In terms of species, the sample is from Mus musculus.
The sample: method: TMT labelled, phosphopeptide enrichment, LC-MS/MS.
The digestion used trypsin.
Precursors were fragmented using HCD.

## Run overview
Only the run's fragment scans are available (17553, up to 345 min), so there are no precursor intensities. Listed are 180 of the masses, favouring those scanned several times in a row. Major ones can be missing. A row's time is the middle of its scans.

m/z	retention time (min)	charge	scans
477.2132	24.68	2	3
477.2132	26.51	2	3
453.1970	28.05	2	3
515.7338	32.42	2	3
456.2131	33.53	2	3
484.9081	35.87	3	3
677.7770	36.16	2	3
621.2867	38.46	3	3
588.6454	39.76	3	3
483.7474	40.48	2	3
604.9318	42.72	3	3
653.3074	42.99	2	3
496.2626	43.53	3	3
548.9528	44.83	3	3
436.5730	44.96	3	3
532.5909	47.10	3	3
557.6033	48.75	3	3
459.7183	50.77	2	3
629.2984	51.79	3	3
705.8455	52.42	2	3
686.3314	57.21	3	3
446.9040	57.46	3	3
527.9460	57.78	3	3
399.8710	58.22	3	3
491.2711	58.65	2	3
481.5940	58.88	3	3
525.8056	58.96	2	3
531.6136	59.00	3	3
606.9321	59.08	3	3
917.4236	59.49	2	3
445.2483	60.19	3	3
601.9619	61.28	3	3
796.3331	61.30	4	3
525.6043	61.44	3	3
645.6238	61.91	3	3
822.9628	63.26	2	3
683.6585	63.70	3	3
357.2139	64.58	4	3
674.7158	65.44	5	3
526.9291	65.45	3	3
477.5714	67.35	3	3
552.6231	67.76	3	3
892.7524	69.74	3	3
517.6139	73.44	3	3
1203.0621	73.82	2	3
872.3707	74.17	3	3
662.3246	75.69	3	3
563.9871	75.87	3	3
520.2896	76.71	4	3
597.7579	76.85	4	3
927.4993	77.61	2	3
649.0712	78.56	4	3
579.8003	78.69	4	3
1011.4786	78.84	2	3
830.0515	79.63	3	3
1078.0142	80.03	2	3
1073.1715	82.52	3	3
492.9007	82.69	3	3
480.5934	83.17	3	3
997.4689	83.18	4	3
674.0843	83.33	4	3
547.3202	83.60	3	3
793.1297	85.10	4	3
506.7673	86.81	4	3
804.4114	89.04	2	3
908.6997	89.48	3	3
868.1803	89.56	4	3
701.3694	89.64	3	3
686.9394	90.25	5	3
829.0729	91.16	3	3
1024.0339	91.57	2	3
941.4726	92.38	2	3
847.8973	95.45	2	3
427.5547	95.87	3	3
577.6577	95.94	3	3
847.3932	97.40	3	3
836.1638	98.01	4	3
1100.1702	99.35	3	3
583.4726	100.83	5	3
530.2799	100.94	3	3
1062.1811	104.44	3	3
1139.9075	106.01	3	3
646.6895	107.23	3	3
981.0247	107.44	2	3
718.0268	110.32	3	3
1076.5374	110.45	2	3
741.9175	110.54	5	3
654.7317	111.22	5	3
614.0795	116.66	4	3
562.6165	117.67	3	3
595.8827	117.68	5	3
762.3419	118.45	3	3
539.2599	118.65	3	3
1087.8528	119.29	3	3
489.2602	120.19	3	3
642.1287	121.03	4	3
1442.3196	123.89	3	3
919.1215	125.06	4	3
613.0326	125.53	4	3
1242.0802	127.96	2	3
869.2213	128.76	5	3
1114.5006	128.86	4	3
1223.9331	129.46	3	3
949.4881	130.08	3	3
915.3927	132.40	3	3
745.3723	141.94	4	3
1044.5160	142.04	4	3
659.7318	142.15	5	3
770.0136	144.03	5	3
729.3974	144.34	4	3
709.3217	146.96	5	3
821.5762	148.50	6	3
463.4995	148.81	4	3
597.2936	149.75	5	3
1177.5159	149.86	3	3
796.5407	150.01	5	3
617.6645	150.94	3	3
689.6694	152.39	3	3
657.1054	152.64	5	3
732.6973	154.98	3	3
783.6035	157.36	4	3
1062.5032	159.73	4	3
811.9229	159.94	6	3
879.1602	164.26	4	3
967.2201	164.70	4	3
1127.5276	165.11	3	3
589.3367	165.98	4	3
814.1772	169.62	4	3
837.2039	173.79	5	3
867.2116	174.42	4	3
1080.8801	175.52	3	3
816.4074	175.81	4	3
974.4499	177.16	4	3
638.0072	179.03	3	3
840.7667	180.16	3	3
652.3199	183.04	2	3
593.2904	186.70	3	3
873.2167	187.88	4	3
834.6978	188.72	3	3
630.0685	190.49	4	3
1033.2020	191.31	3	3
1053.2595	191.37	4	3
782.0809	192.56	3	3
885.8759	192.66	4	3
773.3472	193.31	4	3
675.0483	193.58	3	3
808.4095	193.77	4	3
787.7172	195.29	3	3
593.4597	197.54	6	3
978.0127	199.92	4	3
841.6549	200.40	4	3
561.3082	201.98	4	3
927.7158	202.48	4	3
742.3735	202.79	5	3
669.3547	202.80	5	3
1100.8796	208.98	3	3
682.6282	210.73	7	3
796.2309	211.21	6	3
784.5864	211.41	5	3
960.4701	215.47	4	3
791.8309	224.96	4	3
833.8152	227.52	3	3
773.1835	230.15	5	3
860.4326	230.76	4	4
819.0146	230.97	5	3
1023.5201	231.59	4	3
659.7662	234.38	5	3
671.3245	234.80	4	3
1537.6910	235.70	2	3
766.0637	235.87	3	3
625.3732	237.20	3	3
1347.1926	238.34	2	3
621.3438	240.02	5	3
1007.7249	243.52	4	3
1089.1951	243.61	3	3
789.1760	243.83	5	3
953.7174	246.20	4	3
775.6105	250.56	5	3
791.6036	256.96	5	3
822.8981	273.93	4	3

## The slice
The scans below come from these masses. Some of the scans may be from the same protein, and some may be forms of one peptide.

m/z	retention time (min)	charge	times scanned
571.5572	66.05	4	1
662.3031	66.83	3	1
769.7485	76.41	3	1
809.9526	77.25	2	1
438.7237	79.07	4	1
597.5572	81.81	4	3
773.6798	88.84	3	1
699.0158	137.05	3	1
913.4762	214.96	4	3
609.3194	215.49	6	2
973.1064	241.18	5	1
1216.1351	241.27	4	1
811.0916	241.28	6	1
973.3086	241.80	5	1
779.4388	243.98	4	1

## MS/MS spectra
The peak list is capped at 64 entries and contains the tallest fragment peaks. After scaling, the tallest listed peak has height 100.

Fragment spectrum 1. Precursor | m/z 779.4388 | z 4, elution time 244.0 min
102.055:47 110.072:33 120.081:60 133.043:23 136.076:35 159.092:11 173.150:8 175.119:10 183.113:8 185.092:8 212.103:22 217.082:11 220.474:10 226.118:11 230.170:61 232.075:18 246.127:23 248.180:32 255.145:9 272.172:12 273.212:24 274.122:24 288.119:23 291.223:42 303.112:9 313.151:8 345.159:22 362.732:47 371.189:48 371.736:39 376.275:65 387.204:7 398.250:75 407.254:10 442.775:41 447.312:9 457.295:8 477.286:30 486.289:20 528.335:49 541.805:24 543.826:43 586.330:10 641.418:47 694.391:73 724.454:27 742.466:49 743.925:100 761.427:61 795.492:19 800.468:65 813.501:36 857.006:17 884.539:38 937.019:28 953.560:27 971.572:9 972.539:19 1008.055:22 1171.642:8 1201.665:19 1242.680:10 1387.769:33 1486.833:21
Best candidate: (tmt)-INALTAASEAAC(cam)LIVSVDETIK(tmt)NPR
Reliability: 99%
Peak labels:
  102.055 imm E
  133.043 imm C(cam)
  175.119 y1
  212.103 int NP
  217.082 int SE
  230.170 whole tag
  232.075 int AC(cam)
  246.127 int C(cam)L-28
  255.145 y2-17
  272.172 y2
  274.122 int C(cam)L
  288.119 int ASE
  303.112 int AAC(cam)
  345.159 int AC(cam)L
  387.204 int C(cam)LI
  457.295 b2
  528.335 b3
  543.826 y7(2+)
  641.418 b4
  694.391 y10(2+)
  724.454 b5-18
  742.466 b5
  743.925 y11(2+)
  795.492 b6-18
  800.468 y12(2+)
  813.501 b6
  857.006 y13(2+)
  884.539 b7
  937.019 y14(2+)
  953.560 b8-18
  971.572 b8
  972.539 y15(2+)
  1008.055 y16(2+)
  1171.642 b10
  1201.665 y8
  1242.680 b11
  1387.769 y10
  1486.833 y11

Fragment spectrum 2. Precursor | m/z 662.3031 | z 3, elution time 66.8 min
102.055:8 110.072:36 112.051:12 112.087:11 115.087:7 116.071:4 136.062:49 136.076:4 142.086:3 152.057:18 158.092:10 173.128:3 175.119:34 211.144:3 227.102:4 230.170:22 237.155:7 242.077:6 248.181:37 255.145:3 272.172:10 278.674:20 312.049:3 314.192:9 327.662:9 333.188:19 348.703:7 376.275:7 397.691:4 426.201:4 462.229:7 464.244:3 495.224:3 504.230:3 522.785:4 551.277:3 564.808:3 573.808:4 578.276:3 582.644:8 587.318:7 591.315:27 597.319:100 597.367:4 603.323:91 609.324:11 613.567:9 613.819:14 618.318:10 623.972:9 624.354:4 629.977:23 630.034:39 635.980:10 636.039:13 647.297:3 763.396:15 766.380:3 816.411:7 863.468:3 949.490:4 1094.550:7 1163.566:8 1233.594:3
Best candidate: (tmt)-SRT(ph)AS(ph)GSSVTSLEGTR
Reliability: 90%
Lower-ranked matches: (tmt)-S(ph)RTAS(ph)GSSVTSLEGTR, probability 10%
Positional isomers that this scan does not fully resolve.
Peak labels (top candidate):
  102.055 imm E
  112.087 imm R-17
  158.092 y1-17
  175.119 y1
  230.170 whole tag
  237.155 b2(2+)
  278.674 b3-98(2+)
  314.192 b4-98(2+)
  327.662 b3(2+)
  333.188 y3
  397.691 b5-98(2+)
  426.201 b6-98(2+)
  462.229 y4
  763.396 y7
  949.490 y9
  1233.594 y13-98

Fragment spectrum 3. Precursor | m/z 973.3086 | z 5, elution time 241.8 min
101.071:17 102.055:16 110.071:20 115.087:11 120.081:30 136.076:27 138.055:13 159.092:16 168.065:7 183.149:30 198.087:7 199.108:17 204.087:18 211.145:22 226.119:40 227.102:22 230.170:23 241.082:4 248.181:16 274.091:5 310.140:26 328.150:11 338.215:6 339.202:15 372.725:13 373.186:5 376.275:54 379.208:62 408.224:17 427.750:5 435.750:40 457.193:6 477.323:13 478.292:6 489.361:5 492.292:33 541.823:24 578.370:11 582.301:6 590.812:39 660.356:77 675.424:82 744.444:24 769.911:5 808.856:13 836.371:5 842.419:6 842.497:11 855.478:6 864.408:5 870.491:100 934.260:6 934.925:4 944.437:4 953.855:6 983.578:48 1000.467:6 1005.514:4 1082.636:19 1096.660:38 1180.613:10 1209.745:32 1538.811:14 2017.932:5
Best candidate: (tmt)-EGPFPLILLPQFGGYWIEGTNHEISSLPETEPLQS(ph)PTTK(tmt) with an M+1 precursor
Reliability: 80%
Lower-ranked matches: (tmt)-EGPFPLILLPQFGGYWIEGTN(deam)HEISSLPETEPLQS(ph)PTTK(tmt), probability 5%; another sequence or form, probability 15%
Either deamidation, or the instrument picked a heavier isotope.
Peak labels (top candidate):
  101.071 imm Q
  102.055 imm E
  110.071 imm H
  120.081 imm F
  136.076 imm Y
  159.092 imm W
  183.149 int PL-28
  199.108 int PT
  211.145 int PL
  226.119 int PQ
  227.102 int PE
  230.170 whole tag
  310.140 int PET-18
  328.150 int PET
  338.215 y4(2+)
  339.202 int LPQ
  372.725 y5-98(2+)
  373.186 int PQF
  376.275 y1
  457.193 int PETE
  477.323 y2
  541.823 y8-98(2+)
  578.370 y3
  582.301 y8-17(2+)
  590.812 y8(2+)
  660.356 b4
  675.424 y4
  744.444 y5-98
  769.911 y12-98(2+)
  842.419 y5
  842.497 a6
  870.491 b6
  983.578 b7
  1082.636 y8-98
  1096.660 b8
  1180.613 y8
  1209.745 b9

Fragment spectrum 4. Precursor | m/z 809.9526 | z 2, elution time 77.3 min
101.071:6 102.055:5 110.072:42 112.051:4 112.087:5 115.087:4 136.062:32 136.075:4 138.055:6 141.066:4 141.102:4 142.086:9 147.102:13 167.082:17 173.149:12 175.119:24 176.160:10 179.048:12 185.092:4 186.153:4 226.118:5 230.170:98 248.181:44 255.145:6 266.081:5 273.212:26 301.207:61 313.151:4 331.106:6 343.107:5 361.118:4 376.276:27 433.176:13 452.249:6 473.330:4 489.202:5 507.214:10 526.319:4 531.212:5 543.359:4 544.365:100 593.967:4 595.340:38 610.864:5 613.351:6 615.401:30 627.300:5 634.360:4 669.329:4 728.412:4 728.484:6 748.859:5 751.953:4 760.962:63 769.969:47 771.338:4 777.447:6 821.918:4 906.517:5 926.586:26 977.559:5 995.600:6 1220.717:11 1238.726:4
Best candidate: (tmt)-APQS(ph)PTLAPAK(tmt)
Reliability: 98%
Peak labels:
  101.071 imm Q
  226.118 int PQ
  230.170 whole tag
  273.212 a1
  301.207 b1
  376.276 y1
  526.319 b3
  544.365 y3
  595.340 b4-98
  610.864 y10-98(2+)
  615.401 y4
  728.484 y5
  760.962 precursor-98(2+)
  906.517 b7-98
  926.586 y7
  977.559 b8-98
  995.600 y8-98
  1220.717 y10-98

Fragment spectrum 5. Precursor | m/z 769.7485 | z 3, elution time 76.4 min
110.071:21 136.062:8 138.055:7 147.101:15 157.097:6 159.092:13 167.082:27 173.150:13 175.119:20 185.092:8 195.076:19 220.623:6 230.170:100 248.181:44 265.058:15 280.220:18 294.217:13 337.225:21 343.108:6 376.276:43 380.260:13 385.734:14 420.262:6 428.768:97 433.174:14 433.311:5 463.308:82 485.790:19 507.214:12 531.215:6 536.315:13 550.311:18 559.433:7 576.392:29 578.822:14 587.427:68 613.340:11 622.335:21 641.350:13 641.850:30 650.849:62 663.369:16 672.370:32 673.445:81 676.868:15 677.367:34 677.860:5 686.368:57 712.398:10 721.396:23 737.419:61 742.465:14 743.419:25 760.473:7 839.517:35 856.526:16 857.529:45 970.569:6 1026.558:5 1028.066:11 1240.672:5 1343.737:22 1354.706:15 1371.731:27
Best candidate: (tmt)-K(tmt)PGNNEGS(ph)GAPSPLSK(tmt)
Reliability: 99%
Peak labels:
  230.170 whole tag
  294.217 b1(2+)
  337.225 y4(2+)
  376.276 y1
  420.262 y6-18(2+)
  463.308 y2
  559.433 a1
  576.392 y3
  587.427 b1
  641.350 b9-98(2+)
  673.445 y4
  676.868 b10-98(2+)
  677.860 y12-98(2+)
  742.465 y5-18
  760.473 y5
  839.517 y6-18
  857.529 y6
  1240.672 y11-98
  1354.706 y12-98

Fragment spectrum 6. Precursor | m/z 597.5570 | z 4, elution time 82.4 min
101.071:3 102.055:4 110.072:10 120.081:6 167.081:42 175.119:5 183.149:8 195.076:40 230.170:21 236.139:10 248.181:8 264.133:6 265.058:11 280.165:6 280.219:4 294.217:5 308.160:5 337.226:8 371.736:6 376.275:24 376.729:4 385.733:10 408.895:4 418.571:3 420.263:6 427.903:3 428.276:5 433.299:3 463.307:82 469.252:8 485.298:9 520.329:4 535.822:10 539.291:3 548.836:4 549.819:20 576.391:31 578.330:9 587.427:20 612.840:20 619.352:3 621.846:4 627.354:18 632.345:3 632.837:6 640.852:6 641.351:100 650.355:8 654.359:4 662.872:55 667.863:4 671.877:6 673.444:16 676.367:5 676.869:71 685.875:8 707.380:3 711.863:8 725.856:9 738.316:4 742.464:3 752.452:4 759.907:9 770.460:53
Compared with scan 5, the neutral mass is about 79.98 Da heavier. Shared peaks include scan 5's b1, b1(2+), y1, y2, y3, y4 and y4(2+).
Best candidate: (tmt)-K(tmt)PGNNEGS(ph)GAPS(ph)PLSK(tmt)
Reliability: 99%
Peak labels:
  102.055 imm E
  230.170 whole tag
  265.058 int PS(ph)
  294.217 b1(2+)
  337.226 y4(2+)
  371.736 y5-98(2+)
  376.275 y1
  420.263 y6-98(2+)
  428.276 b4(2+)
  463.307 y2
  469.252 y6(2+)
  485.298 b5(2+)
  549.819 b6(2+)
  576.391 y3
  578.330 b7(2+)
  587.427 b1
  612.840 b8-98(2+)
  641.351 b9-98(2+)
  673.444 y4
  676.869 b10-98(2+)
  725.856 b10(2+)
  742.464 y5-98

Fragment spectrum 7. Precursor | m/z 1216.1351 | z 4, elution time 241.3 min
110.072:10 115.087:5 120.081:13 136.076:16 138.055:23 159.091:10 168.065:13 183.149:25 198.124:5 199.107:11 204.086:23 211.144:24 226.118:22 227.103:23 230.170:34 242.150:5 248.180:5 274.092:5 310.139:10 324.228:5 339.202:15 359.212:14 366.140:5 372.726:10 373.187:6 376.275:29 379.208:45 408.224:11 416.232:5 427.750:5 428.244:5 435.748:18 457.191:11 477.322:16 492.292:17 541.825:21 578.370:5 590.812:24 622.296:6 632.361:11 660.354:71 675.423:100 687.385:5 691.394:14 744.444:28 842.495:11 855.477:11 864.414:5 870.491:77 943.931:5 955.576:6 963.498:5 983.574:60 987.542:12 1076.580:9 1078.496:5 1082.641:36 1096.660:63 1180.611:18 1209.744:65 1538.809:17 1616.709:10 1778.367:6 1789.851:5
Best candidate: (tmt)-EGPFPLILLPQFGGYWIEGTNHEISSLPETEPLQS(ph)PTTK(tmt)
Reliability: 90%
Peak labels:
  110.072 imm H
  120.081 imm F
  136.076 imm Y
  159.091 imm W
  183.149 int PL-28
  198.124 int PQ-28
  199.107 int PT
  211.144 int PL
  226.118 int PQ
  227.103 int PE
  230.170 whole tag
  242.150 int LQ
  324.228 int PLI
  339.202 int LPQ
  359.212 b1
  372.726 y5-98(2+)
  373.187 int PQF
  376.275 y1
  416.232 b2
  457.191 int PETE
  477.322 y2
  541.825 y8-98(2+)
  578.370 y3
  590.812 y8(2+)
  632.361 a4
  660.354 b4
  675.423 y4
  744.444 y5-98
  842.495 a6
  870.491 b6
  955.576 a7
  983.574 b7
  1082.641 y8-98
  1096.660 b8
  1180.611 y8
  1209.744 b9

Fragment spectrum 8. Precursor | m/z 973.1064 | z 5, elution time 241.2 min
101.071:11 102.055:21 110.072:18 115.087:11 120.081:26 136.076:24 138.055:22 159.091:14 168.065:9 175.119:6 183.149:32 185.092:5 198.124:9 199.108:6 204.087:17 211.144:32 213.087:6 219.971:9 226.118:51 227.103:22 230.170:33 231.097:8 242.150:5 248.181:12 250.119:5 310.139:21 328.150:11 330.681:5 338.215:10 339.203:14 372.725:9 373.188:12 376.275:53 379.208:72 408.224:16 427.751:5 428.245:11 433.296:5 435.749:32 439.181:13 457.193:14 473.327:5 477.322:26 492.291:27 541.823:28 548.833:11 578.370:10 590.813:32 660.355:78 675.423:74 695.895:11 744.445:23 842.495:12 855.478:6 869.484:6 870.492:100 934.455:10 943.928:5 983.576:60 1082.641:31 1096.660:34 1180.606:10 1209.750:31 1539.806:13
Same neutral mass as scan 7, at another charge and at about the same time. Recurring here: that scan's b8, b9, y1, y2, y3, y4, y8 and y8(2+).
Best candidate: (tmt)-EGPFPLILLPQFGGYWIEGTNHEISSLPETEPLQS(ph)PTTK(tmt)
Reliability: 90%
Peak labels:
  101.071 imm Q
  102.055 imm E
  110.072 imm H
  120.081 imm F
  136.076 imm Y
  159.091 imm W
  183.149 int PL-28
  198.124 int PQ-28
  199.108 int PT
  211.144 int PL
  213.087 int ET-18
  226.118 int PQ
  227.103 int PE
  230.170 whole tag
  231.097 int ET
  242.150 int LQ
  310.139 int PET-18
  328.150 int PET
  338.215 y4(2+)
  339.203 int LPQ
  372.725 y5-98(2+)
  373.188 int PQF
  376.275 y1
  457.193 int PETE
  477.322 y2
  541.823 y8-98(2+)
  578.370 y3
  590.813 y8(2+)
  660.355 b4
  675.423 y4
  744.445 y5-98
  842.495 a6
  870.492 b6
  983.576 b7
  1082.641 y8-98
  1096.660 b8
  1180.606 y8
  1209.750 b9

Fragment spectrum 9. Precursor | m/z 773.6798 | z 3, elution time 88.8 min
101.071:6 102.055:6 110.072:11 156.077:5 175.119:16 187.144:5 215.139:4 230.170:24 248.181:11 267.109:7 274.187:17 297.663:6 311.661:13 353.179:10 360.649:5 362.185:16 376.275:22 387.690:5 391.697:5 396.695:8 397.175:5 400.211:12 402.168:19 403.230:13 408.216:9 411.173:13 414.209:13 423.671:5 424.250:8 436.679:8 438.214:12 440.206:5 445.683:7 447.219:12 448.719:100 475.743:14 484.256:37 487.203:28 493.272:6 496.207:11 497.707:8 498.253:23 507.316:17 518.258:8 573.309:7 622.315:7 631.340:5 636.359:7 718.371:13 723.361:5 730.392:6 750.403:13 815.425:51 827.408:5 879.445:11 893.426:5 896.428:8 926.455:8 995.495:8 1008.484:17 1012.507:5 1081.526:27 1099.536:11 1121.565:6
Best candidate: (tmt)-GHS(ph)ETS(ph)TLSSQPSIDEVR
Reliability: 80%
Lower-ranked matches: (tmt)-GHS(ph)ETSTLSS(ph)QPSIDEVR, probability 10%; (tmt)-GHS(ph)ETST(ph)LSSQPSIDEVR, probability 5%
Positional isomers that this scan does not fully resolve.
Peak labels (top candidate):
  101.071 imm Q
  102.055 imm E
  110.072 imm H
  175.119 y1
  230.170 whole tag
  274.187 y2
  311.661 b4-98(2+)
  360.649 b4(2+)
  362.185 b5-98(2+)
  402.168 b5-18(2+)
  403.230 y3
  408.216 y7(2+)
  411.173 b5(2+)
  424.250 b2
  445.683 b6-98(2+)
  493.272 b3-98
  496.207 b7-98(2+)
  518.258 y4
  622.315 b4-98
  631.340 y5
  718.371 y6
  723.361 b5-98
  815.425 y7
  926.455 y8-17
  1012.507 y9-18
  1099.536 y10-18

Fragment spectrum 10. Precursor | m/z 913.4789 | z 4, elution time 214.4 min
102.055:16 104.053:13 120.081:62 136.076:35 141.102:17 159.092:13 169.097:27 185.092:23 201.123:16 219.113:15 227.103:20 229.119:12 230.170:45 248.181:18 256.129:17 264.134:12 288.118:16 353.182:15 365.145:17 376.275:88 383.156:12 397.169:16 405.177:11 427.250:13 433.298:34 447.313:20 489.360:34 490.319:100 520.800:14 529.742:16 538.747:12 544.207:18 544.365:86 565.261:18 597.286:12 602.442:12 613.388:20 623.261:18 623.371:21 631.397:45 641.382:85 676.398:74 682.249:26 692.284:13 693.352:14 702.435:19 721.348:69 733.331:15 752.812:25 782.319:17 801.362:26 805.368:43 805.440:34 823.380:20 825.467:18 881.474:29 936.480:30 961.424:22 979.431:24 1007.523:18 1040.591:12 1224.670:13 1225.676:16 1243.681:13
Best candidate: (tmt)-GAS(ph)PVPESSLTADLLSVDAFAAPSPASTASPAK(tmt)
Reliability: 25%
Lower-ranked matches: (tmt)-GASPVPESSLTADLLSVDAFAAPSPAS(ph)TASPAK(tmt), probability 20%; (tmt)-GASPVPESSLTADLLSVDAFAAPSPAST(ph)ASPAK(tmt), probability 10%; another sequence or form, probability 45%
Positional isomers that this scan does not fully resolve.
Peak labels (top candidate):
  102.055 imm E
  120.081 imm F
  230.170 whole tag
  256.129 int APS
  288.118 int TAD
  353.182 int APSP
  376.275 y1
  405.177 int DAFA
  427.250 b3-98
  447.313 y2
  520.800 y9-18(2+)
  544.365 y3
  597.286 int PVPESS
  613.388 y4-18
  623.371 b5-98
  631.397 y4
  693.352 a5
  702.435 y5
  721.348 b5
  1040.591 y9-18
  1224.670 y11-18
  1225.676 y11-18 13C

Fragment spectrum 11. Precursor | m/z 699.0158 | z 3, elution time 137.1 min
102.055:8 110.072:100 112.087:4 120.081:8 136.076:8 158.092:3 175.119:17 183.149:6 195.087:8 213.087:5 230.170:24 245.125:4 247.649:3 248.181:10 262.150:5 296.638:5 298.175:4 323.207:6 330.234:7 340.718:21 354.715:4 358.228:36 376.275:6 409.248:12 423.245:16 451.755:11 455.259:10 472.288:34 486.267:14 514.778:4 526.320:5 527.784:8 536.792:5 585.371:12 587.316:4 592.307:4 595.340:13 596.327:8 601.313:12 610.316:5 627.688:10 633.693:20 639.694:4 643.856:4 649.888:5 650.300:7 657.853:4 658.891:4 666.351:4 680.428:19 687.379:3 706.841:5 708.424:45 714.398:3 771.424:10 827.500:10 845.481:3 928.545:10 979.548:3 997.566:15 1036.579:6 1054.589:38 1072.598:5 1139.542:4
Best candidate: (tmt)-QPAS(ph)LHGS(ph)TELLPLSR
Reliability: 95%
Lower-ranked matches: (tmt)-QPAS(ph)LHGST(ph)ELLPLSR, probability 5%
Positional isomers that this scan does not fully resolve.
Peak labels (top candidate):
  102.055 imm E
  110.072 imm H
  112.087 imm R-17
  158.092 y1-17
  175.119 y1
  195.087 int HG
  230.170 whole tag
  245.125 y2-17
  262.150 y2
  298.175 int PLS
  330.234 a1
  358.228 b1
  423.245 b6-98(2+)
  451.755 b7-98(2+)
  455.259 y4-17
  472.288 y4
  526.320 b3
  585.371 y5
  595.340 b4-98
  596.327 y11-98(2+)
  650.300 b10-98(2+)
  666.351 precursor-98(3+)
  706.841 b11-98(2+)
  708.424 b5-98
  827.500 y7
  845.481 b6-98
  928.545 y8
  997.566 y9-98
  1054.589 y10-98

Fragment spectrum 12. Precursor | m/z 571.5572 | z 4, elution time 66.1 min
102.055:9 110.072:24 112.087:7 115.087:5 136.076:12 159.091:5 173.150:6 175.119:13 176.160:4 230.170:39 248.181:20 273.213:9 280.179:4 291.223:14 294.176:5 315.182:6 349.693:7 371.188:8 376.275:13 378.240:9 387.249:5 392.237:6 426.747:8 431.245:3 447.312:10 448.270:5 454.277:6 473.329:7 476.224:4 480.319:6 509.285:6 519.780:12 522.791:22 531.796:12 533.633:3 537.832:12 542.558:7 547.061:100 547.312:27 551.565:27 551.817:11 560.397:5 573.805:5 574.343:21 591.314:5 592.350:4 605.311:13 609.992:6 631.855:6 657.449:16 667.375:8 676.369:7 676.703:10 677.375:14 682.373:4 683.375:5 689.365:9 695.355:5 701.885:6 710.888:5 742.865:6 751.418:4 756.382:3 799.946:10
Best candidate: (tmt)-SNRPVS(ph)ADGNYRPLAK(tmt)
Reliability: 99%
Peak labels:
  112.087 imm R-17
  136.076 imm Y
  230.170 whole tag
  294.176 b3(2+)
  376.275 y1
  392.237 b5(2+)
  426.747 b6-98(2+)
  431.245 b2
  447.312 y2
  519.780 b8-98(2+)
  547.061 precursor-98(4+)
  547.312 precursor-98(4+) 13C
  560.397 y3
  574.343 y8(2+)
  605.311 b10-98(2+)
  631.855 y9(2+)
  657.449 y4
  667.375 y10(2+)
  701.885 y11-98(2+)
  751.418 y12-98(2+)
  799.946 y13-98(2+)

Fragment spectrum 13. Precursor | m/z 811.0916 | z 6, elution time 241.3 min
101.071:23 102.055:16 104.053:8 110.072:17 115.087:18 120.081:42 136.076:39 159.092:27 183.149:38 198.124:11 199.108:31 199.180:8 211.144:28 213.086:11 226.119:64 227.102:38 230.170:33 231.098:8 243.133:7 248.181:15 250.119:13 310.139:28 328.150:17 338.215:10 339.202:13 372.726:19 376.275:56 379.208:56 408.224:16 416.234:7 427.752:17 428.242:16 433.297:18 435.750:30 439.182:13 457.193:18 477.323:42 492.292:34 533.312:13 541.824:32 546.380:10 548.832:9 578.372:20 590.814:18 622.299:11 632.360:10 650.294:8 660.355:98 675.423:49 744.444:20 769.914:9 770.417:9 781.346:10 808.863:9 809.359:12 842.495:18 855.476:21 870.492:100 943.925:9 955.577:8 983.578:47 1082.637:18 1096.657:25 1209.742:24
The same neutral mass as scan 7, in a different charge state and at about the same time. Recurring here: that scan's b7, b8, b9, y1, y2, y3, y4 and y8(2+).
Best candidate: (tmt)-EGPFPLILLPQFGGYWIEGTNHEISSLPETEPLQS(ph)PTTK(tmt)
Reliability: 90%
Peak labels:
  101.071 imm Q
  102.055 imm E
  110.072 imm H
  120.081 imm F
  136.076 imm Y
  159.092 imm W
  183.149 int PL-28
  198.124 int PQ-28
  199.108 int PT
  211.144 int PL
  213.086 int ET-18
  226.119 int PQ
  227.102 int PE
  230.170 whole tag
  231.098 int ET
  243.133 int IE
  310.139 int PET-18
  328.150 int PET
  338.215 y4(2+)
  339.202 int LPQ
  372.726 y5-98(2+)
  376.275 y1
  416.234 b2
  457.193 int PETE
  477.323 y2
  541.824 y8-98(2+)
  578.372 y3
  590.814 y8(2+)
  632.360 a4
  650.294 int PQFGGY
  660.355 b4
  675.423 y4
  744.444 y5-98
  769.914 y12-98(2+)
  770.417 y12-98(2+) 13C
  842.495 a6
  870.492 b6
  955.577 a7
  983.578 b7
  1082.637 y8-98
  1096.657 b8
  1209.742 b9

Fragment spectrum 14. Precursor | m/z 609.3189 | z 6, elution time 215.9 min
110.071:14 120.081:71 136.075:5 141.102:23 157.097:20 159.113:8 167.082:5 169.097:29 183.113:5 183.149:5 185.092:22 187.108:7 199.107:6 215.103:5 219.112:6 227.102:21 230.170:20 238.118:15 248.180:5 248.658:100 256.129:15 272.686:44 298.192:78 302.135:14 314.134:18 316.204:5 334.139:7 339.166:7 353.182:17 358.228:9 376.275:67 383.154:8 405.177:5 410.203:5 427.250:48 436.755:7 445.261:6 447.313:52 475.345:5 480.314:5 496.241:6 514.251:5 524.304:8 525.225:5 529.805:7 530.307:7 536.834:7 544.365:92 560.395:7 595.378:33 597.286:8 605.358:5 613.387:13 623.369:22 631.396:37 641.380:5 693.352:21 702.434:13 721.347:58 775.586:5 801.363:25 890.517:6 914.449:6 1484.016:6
Best candidate: (tmt)-GAS(ph)PVPESSLTADLLSVDAFAAPSPASTASPAK(tmt)
Reliability: 90%
Peak labels:
  120.081 imm F
  141.102 int AP-28
  157.097 int PS-28
  159.113 int SV-28
  167.082 int PS-18
  169.097 int AP
  185.092 int PS
  187.108 int SV
  199.107 int PE-28
  215.103 int VD
  219.112 int AF
  227.102 int PE
  230.170 whole tag
  238.118 int APS-18
  256.129 int APS
  272.686 y3(2+)
  302.135 int SVD
  314.134 int PES
  316.204 y4(2+)
  334.139 int DAF
  353.182 int APSP
  358.228 b2
  376.275 y1
  405.177 int DAFA
  427.250 b3-98
  436.755 y7-18(2+)
  447.313 y2
  514.251 int PESSL
  524.304 b4-98
  525.225 b3
  529.805 y9(2+)
  530.307 y9(2+) 13C
  544.365 y3
  597.286 int PVPESS
  613.387 y4-18
  623.369 b5-98
  631.396 y4
  693.352 a5
  702.434 y5
  721.347 b5
  890.517 y7

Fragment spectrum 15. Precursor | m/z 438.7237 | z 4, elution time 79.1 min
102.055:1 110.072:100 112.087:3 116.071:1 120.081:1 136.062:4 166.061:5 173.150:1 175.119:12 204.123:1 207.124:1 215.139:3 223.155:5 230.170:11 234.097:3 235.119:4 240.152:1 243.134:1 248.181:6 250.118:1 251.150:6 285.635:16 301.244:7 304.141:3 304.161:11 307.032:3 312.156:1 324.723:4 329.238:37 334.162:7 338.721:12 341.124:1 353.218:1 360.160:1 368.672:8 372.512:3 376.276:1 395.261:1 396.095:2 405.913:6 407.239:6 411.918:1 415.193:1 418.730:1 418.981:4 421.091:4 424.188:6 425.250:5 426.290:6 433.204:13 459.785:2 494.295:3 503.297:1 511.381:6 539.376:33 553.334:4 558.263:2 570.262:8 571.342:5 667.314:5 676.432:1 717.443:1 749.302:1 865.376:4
Best candidate: (tmt)-VPLHLES(ph)PHEER
Reliability: 99%
Peak labels:
  102.055 imm E
  110.072 imm H
  112.087 imm R-17
  175.119 y1
  207.124 int PH-28
  215.139 int LE-28
  223.155 int LH-28
  230.170 whole tag
  235.119 int PH
  243.134 int LE
  251.150 int LH
  285.635 y4(2+)
  301.244 a1
  304.161 y2
  329.238 b1
  334.162 y5(2+)
  338.721 b4(2+)
  368.672 y6-98(2+)
  395.261 b5(2+)
  415.193 y3-18
  426.290 b2
  433.204 y3
  459.785 b6(2+)
  494.295 b7-98(2+)
  511.381 a3
  539.376 b3
  558.263 y9-98(2+)
  570.262 y4
  667.314 y5
  676.432 b4
  865.376 y7-98

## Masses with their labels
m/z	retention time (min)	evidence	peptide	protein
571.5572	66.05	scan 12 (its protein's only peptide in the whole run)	(tmt)-SNRPVS(ph)ADGNYRPLAK(tmt)	Pcm1 (rests on one peptide)
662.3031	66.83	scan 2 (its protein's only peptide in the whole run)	(tmt)-SRT(ph)AS(ph)GSSVTSLEGTR (site uncertain)	Ndrg1 (rests on one peptide)
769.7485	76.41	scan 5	(tmt)-K(tmt)PGNNEGS(ph)GAPSPLSK(tmt)	Snap91
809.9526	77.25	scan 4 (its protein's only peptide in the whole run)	(tmt)-APQS(ph)PTLAPAK(tmt)	Cxadr (rests on one peptide)
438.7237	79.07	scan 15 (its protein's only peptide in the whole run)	(tmt)-VPLHLES(ph)PHEER	Dgkh (rests on one peptide)
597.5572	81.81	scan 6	(tmt)-K(tmt)PGNNEGS(ph)GAPS(ph)PLSK(tmt)	Snap91
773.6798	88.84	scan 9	(tmt)-GHS(ph)ETS(ph)TLSSQPSIDEVR (site uncertain)	RIKEN cDNA D430041D05 gene (A0A2R8VKG2)
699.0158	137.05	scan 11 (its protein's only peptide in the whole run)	(tmt)-QPAS(ph)LHGS(ph)TELLPLSR (site uncertain)	Rabep2 (rests on one peptide)
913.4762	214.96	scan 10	(tmt)-GAS(ph)PVPESSLTADLLSVDAFAAPSPASTASPAK(tmt) (only a guess)	Snap91, if the peptide is right
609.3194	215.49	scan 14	(tmt)-GAS(ph)PVPESSLTADLLSVDAFAAPSPASTASPAK(tmt)	Snap91
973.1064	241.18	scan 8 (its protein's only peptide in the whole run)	(tmt)-EGPFPLILLPQFGGYWIEGTNHEISSLPETEPLQS(ph)PTTK(tmt)	Rap1gap (rests on one peptide)
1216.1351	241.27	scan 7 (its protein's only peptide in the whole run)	(tmt)-EGPFPLILLPQFGGYWIEGTNHEISSLPETEPLQS(ph)PTTK(tmt)	Rap1gap (rests on one peptide)
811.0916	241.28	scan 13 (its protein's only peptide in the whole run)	(tmt)-EGPFPLILLPQFGGYWIEGTNHEISSLPETEPLQS(ph)PTTK(tmt)	Rap1gap (rests on one peptide)
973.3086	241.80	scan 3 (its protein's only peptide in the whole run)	(tmt)-EGPFPLILLPQFGGYWIEGTNHEISSLPETEPLQS(ph)PTTK(tmt) with an M+1 precursor (uncertain)	Rap1gap (rests on one peptide)
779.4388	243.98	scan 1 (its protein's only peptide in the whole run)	(tmt)-INALTAASEAAC(cam)LIVSVDETIK(tmt)NPR	Cct7 (rests on one peptide)

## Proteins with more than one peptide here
- Scans 5, 6 and 14: 2 peptides of Clathrin coat assembly protein AP180 (Snap91, Q61548). These scans cover residues 289-304 and 598-630 of its 901 residues. Scan 10 may belong here too.